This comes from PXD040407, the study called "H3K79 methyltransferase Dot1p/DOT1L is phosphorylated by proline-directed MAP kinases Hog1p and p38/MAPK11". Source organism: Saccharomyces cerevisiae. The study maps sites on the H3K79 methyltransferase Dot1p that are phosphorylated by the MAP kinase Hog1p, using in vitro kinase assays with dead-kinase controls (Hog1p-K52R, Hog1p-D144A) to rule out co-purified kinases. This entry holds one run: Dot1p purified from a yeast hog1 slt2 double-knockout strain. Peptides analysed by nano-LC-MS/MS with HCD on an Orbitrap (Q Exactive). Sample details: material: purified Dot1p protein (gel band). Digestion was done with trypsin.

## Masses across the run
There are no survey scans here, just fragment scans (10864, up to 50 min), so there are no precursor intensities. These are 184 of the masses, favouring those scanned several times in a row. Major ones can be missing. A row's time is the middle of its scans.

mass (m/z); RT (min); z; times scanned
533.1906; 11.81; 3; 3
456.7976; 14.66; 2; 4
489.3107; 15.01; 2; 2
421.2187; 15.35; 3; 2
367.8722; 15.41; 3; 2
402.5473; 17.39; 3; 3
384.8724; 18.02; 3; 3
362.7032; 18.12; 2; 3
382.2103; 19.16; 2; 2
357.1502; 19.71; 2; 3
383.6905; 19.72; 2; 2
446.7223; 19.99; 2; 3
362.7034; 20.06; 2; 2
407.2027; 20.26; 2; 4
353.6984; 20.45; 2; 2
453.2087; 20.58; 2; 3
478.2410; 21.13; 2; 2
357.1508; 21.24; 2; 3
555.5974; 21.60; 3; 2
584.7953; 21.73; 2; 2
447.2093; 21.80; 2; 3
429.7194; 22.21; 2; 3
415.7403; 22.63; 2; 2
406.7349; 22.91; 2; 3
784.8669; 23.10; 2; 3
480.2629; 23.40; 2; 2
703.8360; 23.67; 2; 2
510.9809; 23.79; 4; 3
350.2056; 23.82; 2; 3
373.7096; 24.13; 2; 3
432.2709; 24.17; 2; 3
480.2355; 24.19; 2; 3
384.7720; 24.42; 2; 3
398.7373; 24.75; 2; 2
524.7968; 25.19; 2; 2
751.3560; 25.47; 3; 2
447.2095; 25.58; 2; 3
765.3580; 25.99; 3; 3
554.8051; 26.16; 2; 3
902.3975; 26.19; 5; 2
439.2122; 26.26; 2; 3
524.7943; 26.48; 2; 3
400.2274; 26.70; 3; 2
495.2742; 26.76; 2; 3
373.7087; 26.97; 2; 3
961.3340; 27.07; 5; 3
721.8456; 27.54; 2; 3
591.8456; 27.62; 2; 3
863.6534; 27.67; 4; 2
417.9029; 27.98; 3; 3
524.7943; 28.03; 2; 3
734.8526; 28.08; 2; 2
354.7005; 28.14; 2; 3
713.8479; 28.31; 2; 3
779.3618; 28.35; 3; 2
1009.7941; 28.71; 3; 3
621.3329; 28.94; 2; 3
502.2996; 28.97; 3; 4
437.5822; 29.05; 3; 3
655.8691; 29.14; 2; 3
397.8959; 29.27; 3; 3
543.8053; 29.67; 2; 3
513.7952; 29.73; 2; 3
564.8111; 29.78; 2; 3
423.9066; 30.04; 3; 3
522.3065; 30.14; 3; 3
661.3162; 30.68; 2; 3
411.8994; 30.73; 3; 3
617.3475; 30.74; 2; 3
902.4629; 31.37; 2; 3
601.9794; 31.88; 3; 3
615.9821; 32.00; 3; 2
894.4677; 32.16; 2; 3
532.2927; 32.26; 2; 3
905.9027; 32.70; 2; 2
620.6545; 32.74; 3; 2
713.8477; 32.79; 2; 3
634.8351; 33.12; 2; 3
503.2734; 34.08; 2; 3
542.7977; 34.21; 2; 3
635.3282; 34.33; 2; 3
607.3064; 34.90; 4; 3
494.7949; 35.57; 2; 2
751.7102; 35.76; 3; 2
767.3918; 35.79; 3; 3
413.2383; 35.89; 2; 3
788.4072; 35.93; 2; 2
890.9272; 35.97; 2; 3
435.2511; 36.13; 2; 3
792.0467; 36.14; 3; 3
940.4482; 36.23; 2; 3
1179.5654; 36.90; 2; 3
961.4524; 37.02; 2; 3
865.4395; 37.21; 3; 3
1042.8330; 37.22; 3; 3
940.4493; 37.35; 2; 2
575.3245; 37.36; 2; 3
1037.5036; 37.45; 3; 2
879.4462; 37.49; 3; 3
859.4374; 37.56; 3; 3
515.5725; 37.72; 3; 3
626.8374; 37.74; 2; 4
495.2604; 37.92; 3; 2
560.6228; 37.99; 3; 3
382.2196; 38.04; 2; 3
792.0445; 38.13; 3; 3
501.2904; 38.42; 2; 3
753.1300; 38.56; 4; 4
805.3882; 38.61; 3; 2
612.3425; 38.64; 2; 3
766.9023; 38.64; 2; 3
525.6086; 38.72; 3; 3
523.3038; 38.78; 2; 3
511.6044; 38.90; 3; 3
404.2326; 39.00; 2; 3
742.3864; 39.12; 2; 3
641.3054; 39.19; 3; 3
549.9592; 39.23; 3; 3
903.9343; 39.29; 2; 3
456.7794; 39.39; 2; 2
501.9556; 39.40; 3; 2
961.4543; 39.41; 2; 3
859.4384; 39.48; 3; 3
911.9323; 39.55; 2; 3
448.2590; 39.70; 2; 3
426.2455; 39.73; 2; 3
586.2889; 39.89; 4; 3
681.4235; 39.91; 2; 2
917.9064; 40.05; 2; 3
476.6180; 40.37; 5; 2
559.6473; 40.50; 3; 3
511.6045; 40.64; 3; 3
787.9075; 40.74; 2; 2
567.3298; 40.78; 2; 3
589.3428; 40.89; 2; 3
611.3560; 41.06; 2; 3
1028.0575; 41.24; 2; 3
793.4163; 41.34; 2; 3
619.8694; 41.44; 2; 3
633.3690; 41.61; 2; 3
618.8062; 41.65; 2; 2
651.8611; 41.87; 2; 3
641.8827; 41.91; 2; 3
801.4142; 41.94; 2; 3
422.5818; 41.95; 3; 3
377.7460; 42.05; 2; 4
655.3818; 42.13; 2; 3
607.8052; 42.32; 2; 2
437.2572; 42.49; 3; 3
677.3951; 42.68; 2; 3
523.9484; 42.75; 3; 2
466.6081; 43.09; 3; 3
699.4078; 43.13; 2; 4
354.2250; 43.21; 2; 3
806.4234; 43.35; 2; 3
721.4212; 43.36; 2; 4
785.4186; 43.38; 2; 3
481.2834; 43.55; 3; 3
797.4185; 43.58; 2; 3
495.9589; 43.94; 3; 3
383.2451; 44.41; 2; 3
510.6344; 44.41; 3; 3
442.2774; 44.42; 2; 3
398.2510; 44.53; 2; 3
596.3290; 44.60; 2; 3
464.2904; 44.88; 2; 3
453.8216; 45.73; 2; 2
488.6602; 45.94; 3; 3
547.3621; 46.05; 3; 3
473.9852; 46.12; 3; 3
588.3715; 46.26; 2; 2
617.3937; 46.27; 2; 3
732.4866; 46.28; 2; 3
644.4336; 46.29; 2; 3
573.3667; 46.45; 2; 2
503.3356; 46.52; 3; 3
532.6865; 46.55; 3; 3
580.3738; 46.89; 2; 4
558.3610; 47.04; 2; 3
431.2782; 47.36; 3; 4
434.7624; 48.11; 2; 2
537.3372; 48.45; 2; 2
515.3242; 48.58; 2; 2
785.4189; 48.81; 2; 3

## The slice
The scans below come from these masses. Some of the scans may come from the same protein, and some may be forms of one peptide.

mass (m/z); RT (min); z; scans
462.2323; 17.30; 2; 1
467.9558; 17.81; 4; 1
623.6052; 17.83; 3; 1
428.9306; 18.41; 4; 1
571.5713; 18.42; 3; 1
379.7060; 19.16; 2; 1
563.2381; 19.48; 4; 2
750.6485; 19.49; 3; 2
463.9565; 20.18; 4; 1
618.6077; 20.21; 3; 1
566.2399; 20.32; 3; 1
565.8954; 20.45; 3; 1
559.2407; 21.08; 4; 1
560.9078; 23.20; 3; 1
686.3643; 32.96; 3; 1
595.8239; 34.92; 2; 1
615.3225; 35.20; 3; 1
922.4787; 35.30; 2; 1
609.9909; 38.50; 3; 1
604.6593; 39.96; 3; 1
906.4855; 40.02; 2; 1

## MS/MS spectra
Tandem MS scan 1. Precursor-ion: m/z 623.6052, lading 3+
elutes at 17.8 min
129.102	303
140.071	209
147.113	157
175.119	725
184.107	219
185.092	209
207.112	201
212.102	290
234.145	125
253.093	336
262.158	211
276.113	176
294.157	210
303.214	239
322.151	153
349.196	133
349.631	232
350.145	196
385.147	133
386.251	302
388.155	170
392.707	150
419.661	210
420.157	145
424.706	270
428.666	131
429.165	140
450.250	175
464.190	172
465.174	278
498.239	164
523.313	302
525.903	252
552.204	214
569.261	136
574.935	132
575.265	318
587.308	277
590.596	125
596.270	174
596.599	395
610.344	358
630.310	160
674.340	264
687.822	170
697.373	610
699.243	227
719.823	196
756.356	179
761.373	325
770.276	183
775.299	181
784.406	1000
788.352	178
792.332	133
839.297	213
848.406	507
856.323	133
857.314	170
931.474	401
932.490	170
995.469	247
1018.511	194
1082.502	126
Assigned peaks: 175.119 = y1 +R | 303.214 = y2 +K | 450.250 = y3 +M[Oxidation] | 587.308 = y4 +H | 294.157 = y4++ | 674.340 = y5 +S | 761.373 = y6 +S | 848.406 = y7 +S | 424.706 = y7++ | 995.469 = y8 +F | 498.239 = y8++ | 1082.502 = y9 +S | 386.251 = y3-CH4SO | 523.313 = y4-CH4SO | 262.158 = y4-CH4SO++ | 610.344 = y5-CH4SO | 697.373 = y6-CH4SO | 784.406 = y7-CH4SO | 392.707 = y7-CH4SO++ | 931.474 = y8-CH4SO | 1018.511 = y9-CH4SO | 212.102 = b2-H2O | 350.145 = b3-NH3 | 464.190 = b4-H2O | 465.174 = b4-NH3 | 552.204 = b5-NH3 | 276.113 = b5-H2O++ | 699.243 = b6-NH3 | 349.631 = b6-H2O++ | 770.276 = b7-NH3 | 385.147 = b7-H2O++ | 856.323 = b8-H2O | 857.314 = b8-NH3 | 428.666 = b8-H2O++ | 253.093 = int HD | 429.165 = b8-H2O++ M+1
Best candidate: QTHDSM[Oxidation]ASFSSSHM[Oxidation]KR
Match confidence: 0.99
Source protein: Cell division control protein 24 (CDC24, P11433)

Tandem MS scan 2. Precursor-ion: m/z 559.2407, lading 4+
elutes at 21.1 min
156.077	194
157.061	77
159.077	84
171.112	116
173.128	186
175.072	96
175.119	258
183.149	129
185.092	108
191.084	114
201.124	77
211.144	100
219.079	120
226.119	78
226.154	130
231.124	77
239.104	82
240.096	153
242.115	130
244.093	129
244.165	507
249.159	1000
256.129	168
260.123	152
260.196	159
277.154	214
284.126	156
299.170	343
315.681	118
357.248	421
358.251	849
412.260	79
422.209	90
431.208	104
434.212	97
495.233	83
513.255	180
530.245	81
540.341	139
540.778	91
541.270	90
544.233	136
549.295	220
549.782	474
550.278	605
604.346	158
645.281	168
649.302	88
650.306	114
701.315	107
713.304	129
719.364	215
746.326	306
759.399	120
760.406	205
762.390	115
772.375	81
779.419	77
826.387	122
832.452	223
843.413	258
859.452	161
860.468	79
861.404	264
Assigned peaks: 175.119 = y1 +R | 513.255 = y4 +HNS | 650.306 = y5 +H | 861.404 = y7 +PN | 431.208 = y7++ | 713.304 = y12++ | 175.072 = b2 +SS | 495.233 = y4-H2O | 422.209 = y7-H2O++ | 530.245 = y9-NH3++ | 157.061 = b2-H2O | 244.093 = b3-H2O
Best candidate: SSSMMSPTTTM[Oxidation]NTPNHHNSR
Match confidence: 0.55
Not ruled out: SSSMM[Oxidation]SPTTTMNTPNHHNSR (prob. 0.20); SSSM[Oxidation]MSPTTTMNTPNHHNSR (prob. 0.10)
Source protein: Cell division control protein 24 (CDC24, P11433)

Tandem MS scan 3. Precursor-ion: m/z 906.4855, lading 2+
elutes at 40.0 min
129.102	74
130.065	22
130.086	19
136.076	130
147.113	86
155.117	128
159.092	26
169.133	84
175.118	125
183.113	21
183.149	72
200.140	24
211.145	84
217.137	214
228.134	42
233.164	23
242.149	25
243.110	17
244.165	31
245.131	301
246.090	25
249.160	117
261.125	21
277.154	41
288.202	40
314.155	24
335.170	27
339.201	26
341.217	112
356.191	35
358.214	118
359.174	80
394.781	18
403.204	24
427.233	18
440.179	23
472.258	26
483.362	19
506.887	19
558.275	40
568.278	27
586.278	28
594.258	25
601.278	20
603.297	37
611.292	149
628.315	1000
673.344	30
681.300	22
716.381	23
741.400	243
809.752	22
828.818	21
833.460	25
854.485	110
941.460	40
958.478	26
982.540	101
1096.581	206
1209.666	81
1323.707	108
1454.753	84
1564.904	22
Assigned peaks: 175.118 = y1 +R | 403.204 = y3 +NN | 628.315 = y5 +PQ | 741.400 = y6 +I | 854.485 = y7 +I | 982.540 = y8 +Q | 1096.581 = y9 +N | 1209.666 = y10 +L | 1323.707 = y11 +N | 1454.753 = y12 +M | 245.131 = b2 +IM | 358.214 = b3 +I | 603.297 = b5 +MN | 716.381 = b6 +L | 958.478 = b8 +NQ | 611.292 = y5-NH3 | 941.460 = b8-NH3 | 217.137 = a2 | 183.149 = int IP-CO | 200.140 = int NL-CO | 211.145 = int IP | 228.134 = int NL | 242.149 = int QI | 243.110 = int NQ | 246.090 = int MN | 339.201 = int IPQ | 356.191 = int LNQ | 359.174 = int IMN | 472.258 = int IMNL
Best candidate: IMIMNLNQIIPQNNR
Match confidence: 0.99
Source protein: Cell division control protein 24 (CDC24, P11433)

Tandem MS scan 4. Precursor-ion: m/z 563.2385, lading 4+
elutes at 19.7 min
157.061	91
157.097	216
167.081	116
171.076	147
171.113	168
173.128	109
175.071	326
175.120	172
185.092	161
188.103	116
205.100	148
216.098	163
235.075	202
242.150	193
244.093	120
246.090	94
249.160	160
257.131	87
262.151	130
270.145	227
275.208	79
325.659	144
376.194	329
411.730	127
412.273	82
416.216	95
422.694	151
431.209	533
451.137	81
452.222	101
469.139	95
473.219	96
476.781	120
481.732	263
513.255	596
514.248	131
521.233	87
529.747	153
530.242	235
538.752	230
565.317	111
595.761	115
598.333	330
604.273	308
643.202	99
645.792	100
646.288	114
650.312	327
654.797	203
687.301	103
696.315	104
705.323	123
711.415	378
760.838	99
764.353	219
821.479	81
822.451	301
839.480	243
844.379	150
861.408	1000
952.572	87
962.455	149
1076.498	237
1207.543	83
Assigned peaks: 175.120 = y1 +R | 262.151 = y2 +S | 376.194 = y3 +N | 513.255 = y4 +H | 257.131 = y4++ | 650.312 = y5 +H | 325.659 = y5++ | 764.353 = y6 +N | 861.408 = y7 +P | 431.209 = y7++ | 962.455 = y8 +T | 481.732 = y8++ | 1076.498 = y9 +N | 538.752 = y9++ | 1207.543 = y10 +M | 604.273 = y10++ | 654.797 = y11++ +T | 705.323 = y12++ +T | 175.071 = b2 +SS | 643.202 = b6 | 844.379 = y7-NH3 | 422.694 = y7-NH3++ | 473.219 = y8-NH3++ | 529.747 = y9-H2O++ | 530.242 = y9-NH3++ | 595.761 = y10-NH3++ | 645.792 = y11-H2O++ | 646.288 = y11-NH3++ | 696.315 = y12-H2O++ | 157.061 = b2-H2O | 244.093 = b3-H2O | 157.097 = int SP-CO | 167.081 = int SP-H2O | 185.092 = int SP | 188.103 = int NT-CO | 216.098 = int NT | 235.075 = int SM[Oxidation] | 246.090 = int MN | 469.139 = int SSM[Oxidation]M[Oxidation] | 687.301 = int PNHHNS
Best candidate: SSSM[Oxidation]M[Oxidation]SPTTTMNTPNHHNSR
Match confidence: 0.99
Source protein: Cell division control protein 24 (CDC24, P11433)

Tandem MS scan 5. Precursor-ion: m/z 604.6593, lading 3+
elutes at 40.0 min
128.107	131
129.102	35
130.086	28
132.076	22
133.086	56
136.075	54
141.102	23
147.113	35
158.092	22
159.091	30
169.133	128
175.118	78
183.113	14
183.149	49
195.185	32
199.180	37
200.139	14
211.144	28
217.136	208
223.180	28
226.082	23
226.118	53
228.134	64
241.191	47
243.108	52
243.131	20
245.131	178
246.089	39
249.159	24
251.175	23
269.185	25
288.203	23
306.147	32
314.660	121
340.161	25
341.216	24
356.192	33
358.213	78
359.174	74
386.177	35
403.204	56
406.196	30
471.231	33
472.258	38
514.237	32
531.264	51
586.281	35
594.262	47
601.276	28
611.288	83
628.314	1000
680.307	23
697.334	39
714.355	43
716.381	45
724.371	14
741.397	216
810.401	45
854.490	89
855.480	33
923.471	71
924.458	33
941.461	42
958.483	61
The same neutral mass as scan 3, in a different charge state and at about the same time. Recurring here: scan 3's b2, b3, b6, b8, y1, y3, y5 and y6.
Assigned peaks: 175.118 = y1 +R | 403.204 = y3 +NN | 531.264 = y4 +Q | 628.314 = y5 +P | 314.660 = y5++ | 741.397 = y6 +I | 245.131 = b2 +IM | 358.213 = b3 +I | 716.381 = b6 +MNL | 958.483 = b8 +NQ | 158.092 = y1-NH3 | 386.177 = y3-NH3 | 514.237 = y4-NH3 | 611.288 = y5-NH3 | 306.147 = y5-NH3++ | 724.371 = y6-NH3 | 941.461 = b8-NH3 | 217.136 = a2 | 183.149 = int IP-CO | 200.139 = int NL-CO | 211.144 = int IP | 226.118 = int PQ | 228.134 = int NL | 243.108 = int NQ | 246.089 = int MN | 340.161 = int PQN | 356.192 = int LNQ | 359.174 = int IMN | 472.258 = int IMNL
Best candidate: IMIMNLNQIIPQNNR
Match confidence: 0.99
Source protein: Cell division control protein 24 (CDC24, P11433)

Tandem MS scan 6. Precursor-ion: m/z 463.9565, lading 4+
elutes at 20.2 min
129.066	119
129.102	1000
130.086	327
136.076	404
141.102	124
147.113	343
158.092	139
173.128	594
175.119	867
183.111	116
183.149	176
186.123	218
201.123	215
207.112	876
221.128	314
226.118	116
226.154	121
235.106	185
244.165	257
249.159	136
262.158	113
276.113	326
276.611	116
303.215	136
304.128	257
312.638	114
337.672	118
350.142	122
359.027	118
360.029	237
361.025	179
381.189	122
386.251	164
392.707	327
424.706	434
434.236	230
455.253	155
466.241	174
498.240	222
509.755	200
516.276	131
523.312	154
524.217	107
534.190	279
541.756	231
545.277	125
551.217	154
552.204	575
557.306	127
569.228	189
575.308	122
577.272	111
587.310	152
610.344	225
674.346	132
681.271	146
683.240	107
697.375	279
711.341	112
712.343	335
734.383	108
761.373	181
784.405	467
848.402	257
Relative to scan 1, the neutral mass is about 16.00 Da lighter. Shared peaks include that scan's y1, y2, y4, y5, y6, y7, y7++ and y8++.
Assigned peaks: 175.119 = y1 +R | 303.215 = y2 +K | 587.310 = y4 +HM[Oxidation] | 674.346 = y5 +S | 337.672 = y5++ | 761.373 = y6 +S | 381.189 = y6++ | 848.402 = y7 +S | 424.706 = y7++ | 498.240 = y8++ +F | 541.756 = y9++ +S | 577.272 = y10++ +A | 569.228 = b5 | 158.092 = y1-NH3 | 386.251 = y3-CH4SO | 523.312 = y4-CH4SO | 610.344 = y5-CH4SO | 697.375 = y6-CH4SO | 784.405 = y7-CH4SO | 392.707 = y7-CH4SO++ | 466.241 = y8-CH4SO++ | 509.755 = y9-CH4SO++ | 545.277 = y10-CH4SO++ | 350.142 = b3-NH3 | 551.217 = b5-H2O | 552.204 = b5-NH3 | 276.113 = b5-H2O++ | 683.240 = b6-NH3
Best candidate: QTHDSMASFSSSHM[Oxidation]KR
Match confidence: 0.99
Source protein: Cell division control protein 24 (CDC24, P11433)

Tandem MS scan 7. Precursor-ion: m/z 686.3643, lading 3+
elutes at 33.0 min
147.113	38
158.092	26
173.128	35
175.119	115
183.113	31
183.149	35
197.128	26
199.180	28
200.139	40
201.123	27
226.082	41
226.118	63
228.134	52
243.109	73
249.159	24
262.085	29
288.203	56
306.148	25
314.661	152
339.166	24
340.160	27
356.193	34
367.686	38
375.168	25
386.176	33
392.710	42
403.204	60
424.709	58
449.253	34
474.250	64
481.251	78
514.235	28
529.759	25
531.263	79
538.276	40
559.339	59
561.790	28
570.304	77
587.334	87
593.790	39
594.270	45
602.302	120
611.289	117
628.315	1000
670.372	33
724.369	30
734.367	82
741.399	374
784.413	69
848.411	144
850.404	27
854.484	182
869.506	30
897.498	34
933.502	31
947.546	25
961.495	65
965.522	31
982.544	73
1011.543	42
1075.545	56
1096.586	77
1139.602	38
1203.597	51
Against scan 3, the neutral mass is about 245.11 Da heavier. The peaks in common include scan 3's y1, y3, y5, y6, y7, y8 and y9. Shifted by that mass: that scan's b5 to 848.411 (b7 here), b6 to 961.495 (b8 here), b8 to 1203.597 (b10 here).
Assigned peaks: 175.119 = y1 +R | 403.204 = y3 +NN | 531.263 = y4 +Q | 628.315 = y5 +P | 314.661 = y5++ | 741.399 = y6 +I | 854.484 = y7 +I | 982.544 = y8 +Q | 1096.586 = y9 +N | 474.250 = b4 | 587.334 = b5 +I | 734.367 = b6 +M[Oxidation] | 367.686 = b6++ | 848.411 = b7 +N | 424.709 = b7++ | 961.495 = b8 +L | 481.251 = b8++ | 1075.545 = b9 +N | 538.276 = b9++ | 1203.597 = b10 +Q | 602.302 = b10++ | 158.092 = y1-NH3 | 386.176 = y3-NH3 | 514.235 = y4-NH3 | 611.289 = y5-NH3 | 306.148 = y5-NH3++ | 724.369 = y6-NH3 | 965.522 = y8-NH3 | 570.304 = b5-NH3 | 670.372 = b6-CH4SO | 784.413 = b7-CH4SO | 897.498 = b8-CH4SO | 1011.543 = b9-CH4SO | 529.759 = b9-NH3++ | 1139.602 = b10-CH4SO | 593.790 = b10-NH3++ | 559.339 = a5 | 933.502 = a8 | 200.139 = int NL-CO | 226.118 = int PQ | 228.134 = int NL | 243.109 = int NQ | 262.085 = int M[Oxidation]N | 340.160 = int PQN | 356.193 = int LNQ | 375.168 = int IM[Oxidation]N
Best candidate: GRIM[Oxidation]IM[Oxidation]NLNQIIPQNNR
Match confidence: 0.99
Source protein: Cell division control protein 24 (CDC24, P11433)

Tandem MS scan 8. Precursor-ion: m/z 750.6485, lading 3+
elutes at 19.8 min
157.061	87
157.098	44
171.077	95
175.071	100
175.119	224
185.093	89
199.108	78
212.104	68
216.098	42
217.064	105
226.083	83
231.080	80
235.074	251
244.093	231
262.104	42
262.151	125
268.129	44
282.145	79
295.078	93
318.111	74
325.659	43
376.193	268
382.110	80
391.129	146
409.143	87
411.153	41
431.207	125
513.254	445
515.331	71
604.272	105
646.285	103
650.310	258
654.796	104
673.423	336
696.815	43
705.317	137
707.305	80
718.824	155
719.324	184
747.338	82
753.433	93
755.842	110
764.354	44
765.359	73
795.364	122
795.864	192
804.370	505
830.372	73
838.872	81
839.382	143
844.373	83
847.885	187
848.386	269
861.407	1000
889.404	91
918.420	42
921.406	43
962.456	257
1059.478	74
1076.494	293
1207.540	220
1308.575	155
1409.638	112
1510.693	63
Same neutral mass as scan 4, in a different charge state and at about the same time. Recurring here: scan 4's y7, y7++, y8, y9, y10, y10++, y11++ and y12++.
Assigned peaks: 175.119 = y1 +R | 262.151 = y2 +S | 376.193 = y3 +N | 513.254 = y4 +H | 650.310 = y5 +H | 325.659 = y5++ | 764.354 = y6 +N | 861.407 = y7 +P | 431.207 = y7++ | 962.456 = y8 +T | 1076.494 = y9 +N | 1207.540 = y10 +M | 604.272 = y10++ | 1308.575 = y11 +T | 654.796 = y11++ | 1409.638 = y12 +T | 705.317 = y12++ | 1510.693 = y13 +T | 755.842 = y13++ | 804.370 = y14++ +P | 847.885 = y15++ +S | 921.406 = y16++ +M[Oxidation] | 175.071 = b2 +SS | 262.104 = b3 +S | 409.143 = b4 +M[Oxidation] | 844.373 = y7-NH3 | 1059.478 = y9-NH3 | 646.285 = y11-NH3++ | 696.815 = y12-NH3++ | 795.364 = y14-H2O++ | 795.864 = y14-NH3++ | 838.872 = y15-H2O++ | 839.382 = y15-NH3++ | 889.404 = y16-CH4SO++ | 157.061 = b2-H2O | 244.093 = b3-H2O | 391.129 = b4-H2O | 157.098 = int SP-CO | 185.093 = int SP | 199.108 = int PT | 212.104 = int PN | 216.098 = int NT | 217.064 = int SM[Oxidation]-H2O | 235.074 = int SM[Oxidation] | 295.078 = int M[Oxidation]M[Oxidation] | 382.110 = int SM[Oxidation]M[Oxidation] | 848.386 = y15++ M+1
Best candidate: SSSM[Oxidation]M[Oxidation]SPTTTMNTPNHHNSR
Match confidence: 0.99
Source protein: Cell division control protein 24 (CDC24, P11433)

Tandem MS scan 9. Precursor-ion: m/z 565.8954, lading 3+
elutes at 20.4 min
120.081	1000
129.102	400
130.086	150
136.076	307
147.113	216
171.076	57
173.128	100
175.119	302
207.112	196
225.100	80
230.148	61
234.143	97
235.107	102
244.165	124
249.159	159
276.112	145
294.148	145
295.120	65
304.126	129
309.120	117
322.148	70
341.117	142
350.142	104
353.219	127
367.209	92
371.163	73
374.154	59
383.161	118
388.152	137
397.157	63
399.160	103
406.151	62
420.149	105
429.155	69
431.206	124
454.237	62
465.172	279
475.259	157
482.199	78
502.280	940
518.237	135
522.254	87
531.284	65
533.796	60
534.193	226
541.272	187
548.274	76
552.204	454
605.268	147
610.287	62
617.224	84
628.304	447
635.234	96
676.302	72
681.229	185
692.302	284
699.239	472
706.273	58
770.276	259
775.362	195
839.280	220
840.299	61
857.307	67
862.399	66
Assigned peaks: 147.113 = y1 +K | 294.148 = y2 +M[Oxidation] | 431.206 = y3 +H | 518.237 = y4 +S | 605.268 = y5 +S | 692.302 = y6 +S | 350.142 = b3 +[Gln->pyro-Glu]-QTH | 465.172 = b4 +D | 552.204 = b5 +S | 699.239 = b6 +M[Oxidation] | 770.276 = b7 +A | 857.307 = b8 +S | 429.155 = b8++ | 129.102 = y1-H2O | 130.086 = y1-NH3 | 230.148 = y2-CH4SO | 367.209 = y3-CH4SO | 454.237 = y4-CH4SO | 541.272 = y5-CH4SO | 628.304 = y6-CH4SO | 862.399 = y8-CH4SO | 534.193 = b5-H2O | 681.229 = b6-H2O | 341.117 = b6-H2O++ | 706.273 = b7-CH4SO | 420.149 = b8-H2O++ | 322.148 = a3 | 207.112 = int SF-CO | 225.100 = int SH | 235.107 = int SF | 399.160 = int SSSH | 120.081 = imm(F)
Best candidate: [Gln->pyro-Glu]-QTHDSM[Oxidation]ASFSSSHM[Oxidation]K
Match confidence: 0.99
Source protein: Cell division control protein 24 (CDC24, P11433)

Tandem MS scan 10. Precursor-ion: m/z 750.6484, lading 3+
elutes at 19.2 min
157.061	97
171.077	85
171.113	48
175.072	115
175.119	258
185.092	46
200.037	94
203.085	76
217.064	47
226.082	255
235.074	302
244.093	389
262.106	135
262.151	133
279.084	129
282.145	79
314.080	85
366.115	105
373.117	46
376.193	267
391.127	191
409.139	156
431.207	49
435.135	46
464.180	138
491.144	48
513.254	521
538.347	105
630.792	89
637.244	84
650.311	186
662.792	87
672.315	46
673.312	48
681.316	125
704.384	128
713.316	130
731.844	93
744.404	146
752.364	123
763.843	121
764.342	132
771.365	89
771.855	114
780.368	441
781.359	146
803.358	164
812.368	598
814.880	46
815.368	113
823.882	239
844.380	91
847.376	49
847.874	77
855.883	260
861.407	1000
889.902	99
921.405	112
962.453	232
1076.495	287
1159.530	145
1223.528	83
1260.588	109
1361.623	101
The same precursor as scan 8. A modification may sit on another residue here, which would move the fragments between the two sites. Recurring here: scan 8's y3, y4, y5, y7, y7++, y8, y9 and y16++.
Assigned peaks: 175.119 = y1 +R | 262.151 = y2 +S | 376.193 = y3 +N | 513.254 = y4 +H | 650.311 = y5 +H | 861.407 = y7 +PN | 431.207 = y7++ | 962.453 = y8 +T | 1076.495 = y9 +N | 1223.528 = y10 +M[Oxidation] | 662.792 = y11++ +T | 713.316 = y12++ +T | 763.843 = y13++ +T | 812.368 = y14++ +P | 855.883 = y15++ +S | 921.405 = y16++ +M | 175.072 = b2 +SS | 262.106 = b3 +S | 409.139 = b4 +M[Oxidation] | 844.380 = y7-NH3 | 1159.530 = y10-CH4SO | 1260.588 = y11-CH4SO | 630.792 = y11-CH4SO++ | 1361.623 = y12-CH4SO | 681.316 = y12-CH4SO++ | 731.844 = y13-CH4SO++ | 780.368 = y14-CH4SO++ | 803.358 = y14-H2O++ | 823.882 = y15-CH4SO++ | 847.376 = y15-NH3++ | 157.061 = b2-H2O | 244.093 = b3-H2O | 391.127 = b4-H2O | 185.092 = int SP | 217.064 = int SM[Oxidation]-H2O | 235.074 = int SM[Oxidation] | 279.084 = int M[Oxidation]M | 366.115 = int SM[Oxidation]M | 464.180 = int TTM[Oxidation]N | 764.342 = y13++ M+1 | 847.874 = y15-NH3++ M+1
Best candidate: SSSM[Oxidation]MSPTTTM[Oxidation]NTPNHHNSR
Match confidence: 0.99
Source protein: Cell division control protein 24 (CDC24, P11433)

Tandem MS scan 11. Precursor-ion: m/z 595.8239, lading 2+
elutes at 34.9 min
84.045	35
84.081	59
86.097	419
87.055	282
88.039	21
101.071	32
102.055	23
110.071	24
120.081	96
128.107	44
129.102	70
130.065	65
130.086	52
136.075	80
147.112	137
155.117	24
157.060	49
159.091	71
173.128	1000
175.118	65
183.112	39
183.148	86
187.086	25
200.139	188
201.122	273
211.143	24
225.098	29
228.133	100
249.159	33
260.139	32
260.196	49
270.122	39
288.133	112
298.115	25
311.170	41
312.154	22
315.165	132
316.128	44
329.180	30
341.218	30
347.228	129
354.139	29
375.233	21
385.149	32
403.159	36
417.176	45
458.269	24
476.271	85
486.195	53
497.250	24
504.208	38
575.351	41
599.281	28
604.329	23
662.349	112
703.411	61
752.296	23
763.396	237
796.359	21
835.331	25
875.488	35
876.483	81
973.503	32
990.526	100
Assigned peaks: 147.112 = y1 +K | 260.196 = y2 +I | 347.228 = y3 +S | 476.271 = y4 +E | 662.349 = y5 +W | 763.396 = y6 +T | 876.483 = y7 +I | 990.526 = y8 +N | 201.122 = b2 +SL | 315.165 = b3 +N | 129.102 = y1-H2O | 130.086 = y1-NH3 | 973.503 = y8-NH3 | 183.112 = b2-H2O | 173.128 = a2 | 200.139 = int LN-CO | 228.133 = int LN | 260.139 = int TW-CO | 270.122 = int TW-H2O | 288.133 = int TW | 311.170 = int NIT-H2O | 316.128 = int WE | 329.180 = int NIT | 341.218 = int LNI | 385.149 = int WES-H2O | 403.159 = int WES | 417.176 = int TWE | 504.208 = int TWES | 84.045 = imm(E-H2O) | 84.081 = imm(K-NH3) | 86.097 = imm(L/I) | 87.055 = imm(N) | 102.055 = imm(E) | 159.091 = imm(W)
Best candidate: SLNITWESIK
Match confidence: 0.99
Source protein: Cell division control protein 24 (CDC24, P11433)
Probable second peptide in the scan: SHEIYSGTPIQSISLR, 3+, precursor 596.65. Ions: 175.118 = y1 | 225.098 = b2 | 354.139 = b3 | 375.233 = y3 | 575.351 = y5 | 703.411 = y6

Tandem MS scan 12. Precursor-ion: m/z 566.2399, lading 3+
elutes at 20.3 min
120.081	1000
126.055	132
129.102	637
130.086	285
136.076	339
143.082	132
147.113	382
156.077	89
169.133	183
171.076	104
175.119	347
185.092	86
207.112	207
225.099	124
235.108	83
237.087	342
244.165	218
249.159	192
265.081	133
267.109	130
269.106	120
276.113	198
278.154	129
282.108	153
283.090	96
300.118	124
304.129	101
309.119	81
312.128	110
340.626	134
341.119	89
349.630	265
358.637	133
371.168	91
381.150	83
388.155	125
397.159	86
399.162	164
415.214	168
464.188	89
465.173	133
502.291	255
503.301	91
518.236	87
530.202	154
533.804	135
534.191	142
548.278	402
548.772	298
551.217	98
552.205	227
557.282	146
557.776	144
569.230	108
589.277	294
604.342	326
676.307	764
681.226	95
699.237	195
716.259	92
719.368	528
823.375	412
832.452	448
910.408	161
Compared with scan 1, the neutral mass is about 172.10 Da lighter. Shifted by that mass: scan 1's y3 to 278.154 (y2 here), y4 to 415.214 (y3 here), y6 to 589.277 (y5 here), y7 to 676.307 (y6 here), y8 to 823.375 (y7 here).
Assigned peaks: 147.113 = y1 +K | 278.154 = y2 +M | 415.214 = y3 +H | 589.277 = y5 +SS | 676.307 = y6 +S | 823.375 = y7 +F | 910.408 = y8 +S | 569.230 = b5 | 716.259 = b6 +M[Oxidation] | 358.637 = b6++ | 129.102 = y1-H2O | 130.086 = y1-NH3 | 464.188 = b4-H2O | 465.173 = b4-NH3 | 551.217 = b5-H2O | 552.205 = b5-NH3 | 276.113 = b5-H2O++ | 699.237 = b6-NH3 | 349.630 = b6-H2O++ | 312.128 = int SSH | 399.162 = int SSSH | 120.081 = imm(F)
Best candidate: QTHDSM[Oxidation]ASFSSSHMK
Match confidence: 0.99
Source protein: Cell division control protein 24 (CDC24, P11433)

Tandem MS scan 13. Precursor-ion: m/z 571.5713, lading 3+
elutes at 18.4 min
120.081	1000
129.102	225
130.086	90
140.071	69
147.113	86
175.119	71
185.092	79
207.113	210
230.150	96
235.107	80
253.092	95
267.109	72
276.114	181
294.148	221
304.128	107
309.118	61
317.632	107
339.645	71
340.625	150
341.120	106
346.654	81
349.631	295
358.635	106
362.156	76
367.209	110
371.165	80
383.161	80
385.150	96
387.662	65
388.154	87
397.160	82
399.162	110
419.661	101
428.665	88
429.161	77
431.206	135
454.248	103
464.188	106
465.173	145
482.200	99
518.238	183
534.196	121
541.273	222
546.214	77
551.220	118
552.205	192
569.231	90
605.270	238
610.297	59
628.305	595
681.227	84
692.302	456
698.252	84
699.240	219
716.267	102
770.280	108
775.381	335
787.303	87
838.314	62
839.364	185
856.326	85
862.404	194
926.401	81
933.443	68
Against scan 12, the neutral mass is about 15.99 Da heavier. The peaks in common include that scan's b5, b6, b6++ and y1. Shifted by that mass: that scan's y2 to 294.148, y3 to 431.206, y5 to 605.270, y6 to 692.302, y7 to 839.364.
Assigned peaks: 147.113 = y1 +K | 294.148 = y2 +M[Oxidation] | 431.206 = y3 +H | 518.238 = y4 +S | 605.270 = y5 +S | 692.302 = y6 +S | 346.654 = y6++ | 839.364 = y7 +F | 926.401 = y8 +S | 482.200 = b4 | 569.231 = b5 +S | 716.267 = b6 +M[Oxidation] | 358.635 = b6++ | 787.303 = b7 +A | 129.102 = y1-H2O | 130.086 = y1-NH3 | 230.150 = y2-CH4SO | 367.209 = y3-CH4SO | 541.273 = y5-CH4SO | 628.305 = y6-CH4SO | 862.404 = y8-CH4SO | 933.443 = y9-CH4SO | 464.188 = b4-H2O | 465.173 = b4-NH3 | 551.220 = b5-H2O | 552.205 = b5-NH3 | 276.114 = b5-H2O++ | 698.252 = b6-H2O | 699.240 = b6-NH3 | 349.631 = b6-H2O++ | 770.280 = b7-NH3 | 385.150 = b7-H2O++ | 856.326 = b8-H2O | 428.665 = b8-H2O++ | 429.161 = b8-NH3++ | 207.113 = int SF-CO | 235.107 = int SF | 253.092 = int HD | 399.162 = int SSSH | 120.081 = imm(F)
Best candidate: QTHDSM[Oxidation]ASFSSSHM[Oxidation]K
Match confidence: 0.99
Source protein: Cell division control protein 24 (CDC24, P11433)

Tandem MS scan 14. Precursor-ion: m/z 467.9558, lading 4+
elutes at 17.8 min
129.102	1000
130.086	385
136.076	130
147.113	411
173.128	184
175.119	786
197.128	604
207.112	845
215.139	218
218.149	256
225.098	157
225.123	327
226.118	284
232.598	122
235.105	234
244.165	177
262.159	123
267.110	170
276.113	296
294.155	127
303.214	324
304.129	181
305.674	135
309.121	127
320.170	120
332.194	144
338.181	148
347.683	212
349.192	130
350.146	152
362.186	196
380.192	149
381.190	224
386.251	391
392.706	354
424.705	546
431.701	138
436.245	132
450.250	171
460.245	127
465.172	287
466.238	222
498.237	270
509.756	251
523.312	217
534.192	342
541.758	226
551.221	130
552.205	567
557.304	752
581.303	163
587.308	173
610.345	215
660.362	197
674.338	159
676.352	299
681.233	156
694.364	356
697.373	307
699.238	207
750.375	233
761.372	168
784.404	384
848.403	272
Same neutral mass as scan 1, in a different charge state and at about the same time. Recurring here: scan 1's y3, y4, y4++, y5, y6, y7, y7++ and y8++.
Assigned peaks: 175.119 = y1 +R | 303.214 = y2 +K | 450.250 = y3 +M[Oxidation] | 587.308 = y4 +H | 294.155 = y4++ | 674.338 = y5 +S | 761.372 = y6 +S | 381.190 = y6++ | 848.403 = y7 +S | 424.705 = y7++ | 498.237 = y8++ +F | 541.758 = y9++ +S | 386.251 = y3-CH4SO | 523.312 = y4-CH4SO | 262.159 = y4-CH4SO++ | 610.345 = y5-CH4SO | 697.373 = y6-CH4SO | 349.192 = y6-CH4SO++ | 784.404 = y7-CH4SO | 392.706 = y7-CH4SO++ | 466.238 = y8-CH4SO++ | 509.756 = y9-CH4SO++ | 350.146 = b3-NH3 | 465.172 = b4-NH3 | 232.598 = b4-H2O++ | 551.221 = b5-H2O | 552.205 = b5-NH3 | 276.113 = b5-H2O++ | 699.238 = b6-NH3
Best candidate: QTHDSM[Oxidation]ASFSSSHM[Oxidation]KR
Match confidence: 0.99
Source protein: Cell division control protein 24 (CDC24, P11433)

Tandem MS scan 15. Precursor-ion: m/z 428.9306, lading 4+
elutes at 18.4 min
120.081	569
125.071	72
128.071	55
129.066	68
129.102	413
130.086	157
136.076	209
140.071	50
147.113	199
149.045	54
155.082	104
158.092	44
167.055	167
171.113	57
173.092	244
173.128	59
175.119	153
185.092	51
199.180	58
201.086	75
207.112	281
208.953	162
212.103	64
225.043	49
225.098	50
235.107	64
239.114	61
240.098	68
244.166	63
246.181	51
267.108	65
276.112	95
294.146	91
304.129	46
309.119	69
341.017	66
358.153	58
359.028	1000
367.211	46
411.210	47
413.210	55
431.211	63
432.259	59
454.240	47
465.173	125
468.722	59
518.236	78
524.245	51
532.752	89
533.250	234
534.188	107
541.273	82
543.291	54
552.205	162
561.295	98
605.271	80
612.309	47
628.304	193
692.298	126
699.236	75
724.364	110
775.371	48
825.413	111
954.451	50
The same neutral mass as scan 13, in a different charge state and at about the same time. The peaks in common include scan 13's y1, y2, y3, y4, y5 and y6.
Assigned peaks: 147.113 = y1 +K | 294.146 = y2 +M[Oxidation] | 431.211 = y3 +H | 518.236 = y4 +S | 605.271 = y5 +S | 692.298 = y6 +S | 129.102 = y1-H2O | 130.086 = y1-NH3 | 367.211 = y3-CH4SO | 454.240 = y4-CH4SO | 541.273 = y5-CH4SO | 628.304 = y6-CH4SO | 775.371 = y7-CH4SO | 212.103 = b2-H2O | 465.173 = b4-NH3 | 552.205 = b5-NH3 | 276.112 = b5-H2O++ | 699.236 = b6-NH3 | 120.081 = imm(F)
Best candidate: QTHDSM[Oxidation]ASFSSSHM[Oxidation]K
Match confidence: 0.90
Source protein: Cell division control protein 24 (CDC24, P11433)

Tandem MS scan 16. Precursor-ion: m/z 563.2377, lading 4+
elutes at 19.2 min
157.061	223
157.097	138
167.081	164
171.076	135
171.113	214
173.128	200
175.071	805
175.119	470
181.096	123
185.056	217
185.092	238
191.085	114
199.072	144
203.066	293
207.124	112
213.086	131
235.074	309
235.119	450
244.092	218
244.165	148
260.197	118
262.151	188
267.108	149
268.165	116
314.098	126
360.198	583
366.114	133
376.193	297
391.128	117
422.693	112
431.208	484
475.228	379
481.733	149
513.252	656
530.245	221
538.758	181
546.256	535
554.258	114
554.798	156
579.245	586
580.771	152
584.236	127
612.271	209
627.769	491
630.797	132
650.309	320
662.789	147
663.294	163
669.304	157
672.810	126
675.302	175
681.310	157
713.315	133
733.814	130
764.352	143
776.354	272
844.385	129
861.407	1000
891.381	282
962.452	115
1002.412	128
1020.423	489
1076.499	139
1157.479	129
The same neutral mass as scan 10, at another charge and at about the same time. The peaks in common include that scan's y4, y5, y7, y7++, y8, y9, y11++ and y12++.
Assigned peaks: 175.119 = y1 +R | 262.151 = y2 +S | 376.193 = y3 +N | 513.252 = y4 +H | 650.309 = y5 +H | 764.352 = y6 +N | 861.407 = y7 +P | 431.208 = y7++ | 962.452 = y8 +T | 481.733 = y8++ | 1076.499 = y9 +N | 538.758 = y9++ | 612.271 = y10++ +M[Oxidation] | 662.789 = y11++ +T | 713.315 = y12++ +T | 175.071 = b2 +SS | 844.385 = y7-NH3 | 422.693 = y7-NH3++ | 530.245 = y9-NH3++ | 630.797 = y11-CH4SO++ | 157.061 = b2-H2O | 244.092 = b3-H2O | 391.128 = b4-H2O | 157.097 = int SP-CO | 167.081 = int SP-H2O | 185.092 = int SP | 235.074 = int SM[Oxidation] | 366.114 = int SM[Oxidation]M | 663.294 = y11++ M+1
Best candidate: SSSM[Oxidation]MSPTTTM[Oxidation]NTPNHHNSR
Match confidence: 0.80
Not ruled out: SSSMM[Oxidation]SPTTTM[Oxidation]NTPNHHNSR (prob. 0.15)
Source protein: Cell division control protein 24 (CDC24, P11433)

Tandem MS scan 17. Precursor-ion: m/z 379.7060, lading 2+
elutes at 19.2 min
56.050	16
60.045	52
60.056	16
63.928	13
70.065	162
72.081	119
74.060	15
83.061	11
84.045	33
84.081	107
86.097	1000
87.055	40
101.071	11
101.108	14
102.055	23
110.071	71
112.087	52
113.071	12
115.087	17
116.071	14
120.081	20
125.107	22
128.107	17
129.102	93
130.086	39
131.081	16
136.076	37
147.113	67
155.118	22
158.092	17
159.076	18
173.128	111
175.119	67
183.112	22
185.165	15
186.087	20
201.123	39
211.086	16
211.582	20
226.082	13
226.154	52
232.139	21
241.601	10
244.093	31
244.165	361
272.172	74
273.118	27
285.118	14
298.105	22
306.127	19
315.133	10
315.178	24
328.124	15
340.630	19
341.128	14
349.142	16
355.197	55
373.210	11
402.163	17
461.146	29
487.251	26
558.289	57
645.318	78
Assigned peaks: 147.113 = y1 +K | 244.165 = y2 +P | 373.210 = y3 +E | 487.251 = y4 +N | 558.289 = y5 +A | 645.318 = y6 +S | 201.123 = b2 +LS | 129.102 = y1-H2O | 130.086 = y1-NH3 | 226.154 = y2-H2O | 355.197 = y3-H2O | 183.112 = b2-H2O | 173.128 = a2 | 131.081 = int SA-CO | 158.092 = int AN-CO | 159.076 = int SA | 186.087 = int AN | 226.082 = int NE-H2O | 244.093 = int NE | 273.118 = int SAN | 402.163 = int SANE | 60.045 = imm(S) | 70.065 = imm(P) | 84.045 = imm(E-H2O) | 84.081 = imm(K-NH3) | 86.097 = imm(L/I) | 87.055 = imm(N) | 101.108 = imm(K) | 102.055 = imm(E)
Best candidate: LSANEPK
Match confidence: 0.99
Source protein: Cell division control protein 24 (CDC24, P11433)

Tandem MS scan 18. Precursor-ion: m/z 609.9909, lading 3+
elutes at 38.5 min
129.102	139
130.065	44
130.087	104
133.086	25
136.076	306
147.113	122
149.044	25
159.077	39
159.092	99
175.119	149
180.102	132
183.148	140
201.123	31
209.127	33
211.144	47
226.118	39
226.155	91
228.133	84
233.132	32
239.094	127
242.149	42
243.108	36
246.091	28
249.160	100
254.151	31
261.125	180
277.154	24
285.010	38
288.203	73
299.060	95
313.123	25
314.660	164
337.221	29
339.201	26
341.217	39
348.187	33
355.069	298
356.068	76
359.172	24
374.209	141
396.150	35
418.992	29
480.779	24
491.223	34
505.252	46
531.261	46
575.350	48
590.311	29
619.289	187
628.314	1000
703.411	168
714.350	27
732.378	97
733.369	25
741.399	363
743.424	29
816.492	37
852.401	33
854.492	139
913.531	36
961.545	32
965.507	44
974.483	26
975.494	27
Against scan 3, this peptide measures about 15.99 Da heavier. The peaks in common include that scan's y1, y5, y6 and y7. Shifted by that mass: scan 3's b2 to 261.125, b3 to 374.209, b5 to 619.289, b6 to 732.378, b8 to 974.483.
Assigned peaks: 175.119 = y1 +R | 531.261 = y4 +QNN | 628.314 = y5 +P | 314.660 = y5++ | 741.399 = y6 +I | 854.492 = y7 +I | 261.125 = b2 +IM[Oxidation] | 374.209 = b3 +I | 505.252 = b4 +M | 619.289 = b5 +N | 732.378 = b6 +L | 974.483 = b8 +NQ | 965.507 = y8-NH3 | 233.132 = a2 | 183.148 = int IP-CO | 211.144 = int IP | 226.118 = int PQ | 228.133 = int NL | 242.149 = int QI | 243.108 = int NQ | 246.091 = int MN | 339.201 = int IPQ | 359.172 = int IMN | 975.494 = b8 M+1
Best candidate: IM[Oxidation]IMNLNQIIPQNNR
Match confidence: 0.99
Source protein: Cell division control protein 24 (CDC24, P11433)

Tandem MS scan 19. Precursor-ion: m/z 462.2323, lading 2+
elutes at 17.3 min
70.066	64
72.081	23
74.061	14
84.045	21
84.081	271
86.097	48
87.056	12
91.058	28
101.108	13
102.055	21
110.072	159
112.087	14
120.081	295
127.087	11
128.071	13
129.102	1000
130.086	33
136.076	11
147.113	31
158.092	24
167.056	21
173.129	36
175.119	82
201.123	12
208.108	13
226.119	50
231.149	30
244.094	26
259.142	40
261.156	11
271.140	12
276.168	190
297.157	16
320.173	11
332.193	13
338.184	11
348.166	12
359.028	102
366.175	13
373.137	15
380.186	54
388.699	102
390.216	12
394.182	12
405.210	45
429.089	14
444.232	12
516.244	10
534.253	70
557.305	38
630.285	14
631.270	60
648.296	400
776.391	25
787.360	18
Assigned peaks: 175.119 = y1 +R | 405.210 = y3 +ET | 534.253 = y4 +E | 776.391 = y6 +KN | 388.699 = y6++ | 276.168 = b2 +FK | 390.216 = b3 +N | 648.296 = b5 +EE | 158.092 = y1-NH3 | 516.244 = y4-H2O | 380.186 = y6-NH3++ | 259.142 = b2-NH3 | 630.285 = b5-H2O | 631.270 = b5-NH3 | 366.175 = b6-H2O++ | 373.137 = int NEE | 74.061 = imm(T) | 84.045 = imm(E-H2O) | 84.081 = imm(K-NH3) | 87.056 = imm(N) | 101.108 = imm(K) | 102.055 = imm(E) | 112.087 = imm(R-NH3) | 120.081 = imm(F)
Best candidate: FKNEETR
Match confidence: 0.99
Source protein: Cell division control protein 24 (CDC24, P11433) (or a close relative)

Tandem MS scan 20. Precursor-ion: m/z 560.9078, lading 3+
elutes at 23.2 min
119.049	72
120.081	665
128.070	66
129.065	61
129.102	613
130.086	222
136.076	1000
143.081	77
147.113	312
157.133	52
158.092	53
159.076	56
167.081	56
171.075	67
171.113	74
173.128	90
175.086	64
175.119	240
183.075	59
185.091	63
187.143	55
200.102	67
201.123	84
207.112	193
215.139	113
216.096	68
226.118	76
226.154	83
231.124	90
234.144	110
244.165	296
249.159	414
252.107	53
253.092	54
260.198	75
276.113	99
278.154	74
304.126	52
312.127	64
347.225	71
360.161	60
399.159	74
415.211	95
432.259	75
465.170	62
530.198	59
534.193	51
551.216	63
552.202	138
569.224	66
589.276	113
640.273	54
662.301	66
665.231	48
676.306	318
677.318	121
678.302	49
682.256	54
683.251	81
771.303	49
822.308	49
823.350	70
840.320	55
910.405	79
Against scan 12, the neutral mass is about 16.00 Da lighter. The peaks in common include scan 12's b5, y1, y2, y3, y5, y6 and y8.
Assigned peaks: 147.113 = y1 +K | 278.154 = y2 +M | 415.211 = y3 +H | 589.276 = y5 +SS | 676.306 = y6 +S | 910.405 = y8 +SF | 569.224 = b5 | 771.303 = b7 +MA | 129.102 = y1-H2O | 130.086 = y1-NH3 | 175.086 = b3-H2O++ | 465.170 = b4-NH3 | 551.216 = b5-H2O | 552.202 = b5-NH3 | 276.113 = b5-H2O++ | 682.256 = b6-H2O | 840.320 = b8-H2O | 312.127 = int SSH | 399.159 = int SSSH | 120.081 = imm(F)
Best candidate: QTHDSMASFSSSHMK
Match confidence: 0.99
Source protein: Cell division control protein 24 (CDC24, P11433)

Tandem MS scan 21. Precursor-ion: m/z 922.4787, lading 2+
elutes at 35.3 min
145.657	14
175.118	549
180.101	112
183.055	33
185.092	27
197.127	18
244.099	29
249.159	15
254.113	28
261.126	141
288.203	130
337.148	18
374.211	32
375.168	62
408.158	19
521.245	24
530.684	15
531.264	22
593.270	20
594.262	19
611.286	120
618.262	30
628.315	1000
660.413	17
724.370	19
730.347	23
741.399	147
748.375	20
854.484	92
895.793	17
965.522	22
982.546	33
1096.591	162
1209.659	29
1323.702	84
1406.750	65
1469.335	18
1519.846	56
Relative to scan 18, this peptide measures about 15.99 Da heavier. Shared peaks include that scan's b2, b3, y1, y4, y5, y6 and y7. Moved by the same mass: scan 18's b4 to 521.245, b6 to 748.375.
Assigned peaks: 175.118 = y1 +R | 531.264 = y4 +QNN | 628.315 = y5 +P | 741.399 = y6 +I | 854.484 = y7 +I | 982.546 = y8 +Q | 1096.591 = y9 +N | 1209.659 = y10 +L | 1323.702 = y11 +N | 261.126 = b2 +IM[Oxidation] | 374.211 = b3 +I | 521.245 = b4 +M[Oxidation] | 748.375 = b6 +NL | 611.286 = y5-NH3 | 724.370 = y6-NH3 | 965.522 = y8-NH3 | 1406.750 = y12-CH4SO | 197.127 = b2-CH4SO | 618.262 = b5-NH3 | 375.168 = int IM[Oxidation]N
Best candidate: IM[Oxidation]IM[Oxidation]NLNQIIPQNNR
Match confidence: 0.99
Source protein: Cell division control protein 24 (CDC24, P11433)

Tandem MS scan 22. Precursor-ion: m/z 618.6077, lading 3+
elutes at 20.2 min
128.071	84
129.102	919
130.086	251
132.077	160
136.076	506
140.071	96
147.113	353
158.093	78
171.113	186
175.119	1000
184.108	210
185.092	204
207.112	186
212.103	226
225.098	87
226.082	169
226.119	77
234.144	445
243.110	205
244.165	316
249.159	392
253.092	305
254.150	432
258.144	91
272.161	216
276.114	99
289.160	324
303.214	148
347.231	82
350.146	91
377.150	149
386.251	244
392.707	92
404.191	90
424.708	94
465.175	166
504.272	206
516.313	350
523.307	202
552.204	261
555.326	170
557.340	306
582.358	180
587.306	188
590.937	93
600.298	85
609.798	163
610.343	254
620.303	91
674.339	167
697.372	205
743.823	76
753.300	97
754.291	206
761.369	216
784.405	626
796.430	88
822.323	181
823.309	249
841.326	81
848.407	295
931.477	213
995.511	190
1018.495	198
Assigned peaks: 175.119 = y1 +R | 303.214 = y2 +K | 587.306 = y4 +HM[Oxidation] | 674.339 = y5 +S | 761.369 = y6 +S | 848.407 = y7 +S | 424.708 = y7++ | 743.823 = y13++ | 158.093 = y1-NH3 | 386.251 = y3-CH4SO | 523.307 = y4-CH4SO | 610.343 = y5-CH4SO | 697.372 = y6-CH4SO | 784.405 = y7-CH4SO | 392.707 = y7-CH4SO++ | 931.477 = y8-CH4SO | 212.103 = b2-H2O | 350.146 = b3-NH3 | 465.175 = b4-NH3 | 552.204 = b5-NH3 | 276.114 = b5-H2O++ | 753.300 = b7-H2O | 754.291 = b7-NH3 | 377.150 = b7-H2O++ | 841.326 = b8-NH3
Best candidate: QTHDSMASFSSSHM[Oxidation]KR with an M+1 precursor
Match confidence: 0.90
Source protein: Cell division control protein 24 (CDC24, P11433)

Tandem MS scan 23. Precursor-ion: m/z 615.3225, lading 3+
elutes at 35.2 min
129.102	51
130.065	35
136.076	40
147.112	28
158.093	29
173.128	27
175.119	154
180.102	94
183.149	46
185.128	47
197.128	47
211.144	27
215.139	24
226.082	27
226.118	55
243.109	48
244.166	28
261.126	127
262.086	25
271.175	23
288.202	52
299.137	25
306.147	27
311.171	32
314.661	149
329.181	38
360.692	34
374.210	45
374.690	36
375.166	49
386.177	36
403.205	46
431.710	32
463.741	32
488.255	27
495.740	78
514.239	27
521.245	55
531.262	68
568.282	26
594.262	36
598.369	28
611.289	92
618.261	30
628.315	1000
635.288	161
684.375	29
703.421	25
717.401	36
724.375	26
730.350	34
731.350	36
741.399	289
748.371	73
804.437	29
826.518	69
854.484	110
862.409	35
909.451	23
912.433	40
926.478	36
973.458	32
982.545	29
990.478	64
The same neutral mass as scan 21, at another charge and at about the same time. Recurring here: that scan's b4, b6, y1, y4, y5, y6, y7 and y8.
Assigned peaks: 175.119 = y1 +R | 403.205 = y3 +NN | 531.262 = y4 +Q | 628.315 = y5 +P | 314.661 = y5++ | 741.399 = y6 +I | 854.484 = y7 +I | 982.545 = y8 +Q | 261.126 = b2 +IM[Oxidation] | 374.210 = b3 +I | 521.245 = b4 +M[Oxidation] | 635.288 = b5 +N | 748.371 = b6 +L | 862.409 = b7 +N | 990.478 = b8 +Q | 158.093 = y1-NH3 | 386.177 = y3-NH3 | 514.239 = y4-NH3 | 611.289 = y5-NH3 | 306.147 = y5-NH3++ | 724.375 = y6-NH3 | 197.128 = b2-CH4SO | 618.261 = b5-NH3 | 684.375 = b6-CH4SO | 731.350 = b6-NH3 | 926.478 = b8-CH4SO | 183.149 = int IP-CO | 211.144 = int IP | 226.118 = int PQ | 243.109 = int NQ | 262.086 = int M[Oxidation]N | 375.166 = int IM[Oxidation]N | 488.255 = int IM[Oxidation]NL
Best candidate: IM[Oxidation]IM[Oxidation]NLNQIIPQNNR
Match confidence: 0.99
Source protein: Cell division control protein 24 (CDC24, P11433)

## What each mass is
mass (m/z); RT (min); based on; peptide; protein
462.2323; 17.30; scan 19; FKNEETR; CDC24 (or a close relative)
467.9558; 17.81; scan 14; QTHDSM[Oxidation]ASFSSSHM[Oxidation]KR; CDC24
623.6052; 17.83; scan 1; QTHDSM[Oxidation]ASFSSSHM[Oxidation]KR; CDC24
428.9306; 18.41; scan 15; QTHDSM[Oxidation]ASFSSSHM[Oxidation]K; CDC24
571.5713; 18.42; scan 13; QTHDSM[Oxidation]ASFSSSHM[Oxidation]K; CDC24
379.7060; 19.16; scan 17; LSANEPK; CDC24
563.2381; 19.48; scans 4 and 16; SSSM[Oxidation]M[Oxidation]SPTTTMNTPNHHNSR; CDC24
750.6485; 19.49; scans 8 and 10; SSSM[Oxidation]M[Oxidation]SPTTTMNTPNHHNSR; CDC24
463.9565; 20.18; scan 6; QTHDSMASFSSSHM[Oxidation]KR; CDC24
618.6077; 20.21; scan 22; QTHDSMASFSSSHM[Oxidation]KR with an M+1 precursor; CDC24
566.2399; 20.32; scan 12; QTHDSM[Oxidation]ASFSSSHMK; CDC24
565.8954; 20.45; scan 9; [Gln->pyro-Glu]-QTHDSM[Oxidation]ASFSSSHM[Oxidation]K; CDC24
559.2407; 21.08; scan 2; SSSMMSPTTTM[Oxidation]NTPNHHNSR (site uncertain); CDC24
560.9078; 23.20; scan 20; QTHDSMASFSSSHMK; CDC24
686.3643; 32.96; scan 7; GRIM[Oxidation]IM[Oxidation]NLNQIIPQNNR; CDC24
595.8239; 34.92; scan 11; SLNITWESIK; CDC24
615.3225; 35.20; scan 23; IM[Oxidation]IM[Oxidation]NLNQIIPQNNR; CDC24
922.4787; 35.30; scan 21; IM[Oxidation]IM[Oxidation]NLNQIIPQNNR; CDC24
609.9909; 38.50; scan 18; IM[Oxidation]IMNLNQIIPQNNR; CDC24
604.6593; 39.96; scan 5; IMIMNLNQIIPQNNR; CDC24
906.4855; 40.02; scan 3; IMIMNLNQIIPQNNR; CDC24

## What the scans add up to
- Scans 1, 2, 3, 4, 5, 6, 7, 8, 9, 10, 11, 12, 13, 14, 15, 16, 17, 18, 19, 20, 21, 22 and 23: 8 peptides of Cell division control protein 24 (CDC24, P11433). These scans cover residues 604-610, 615-641, 650-656 and 692-727 of its 854 residues. 1 of the peptides could also come from a close relative.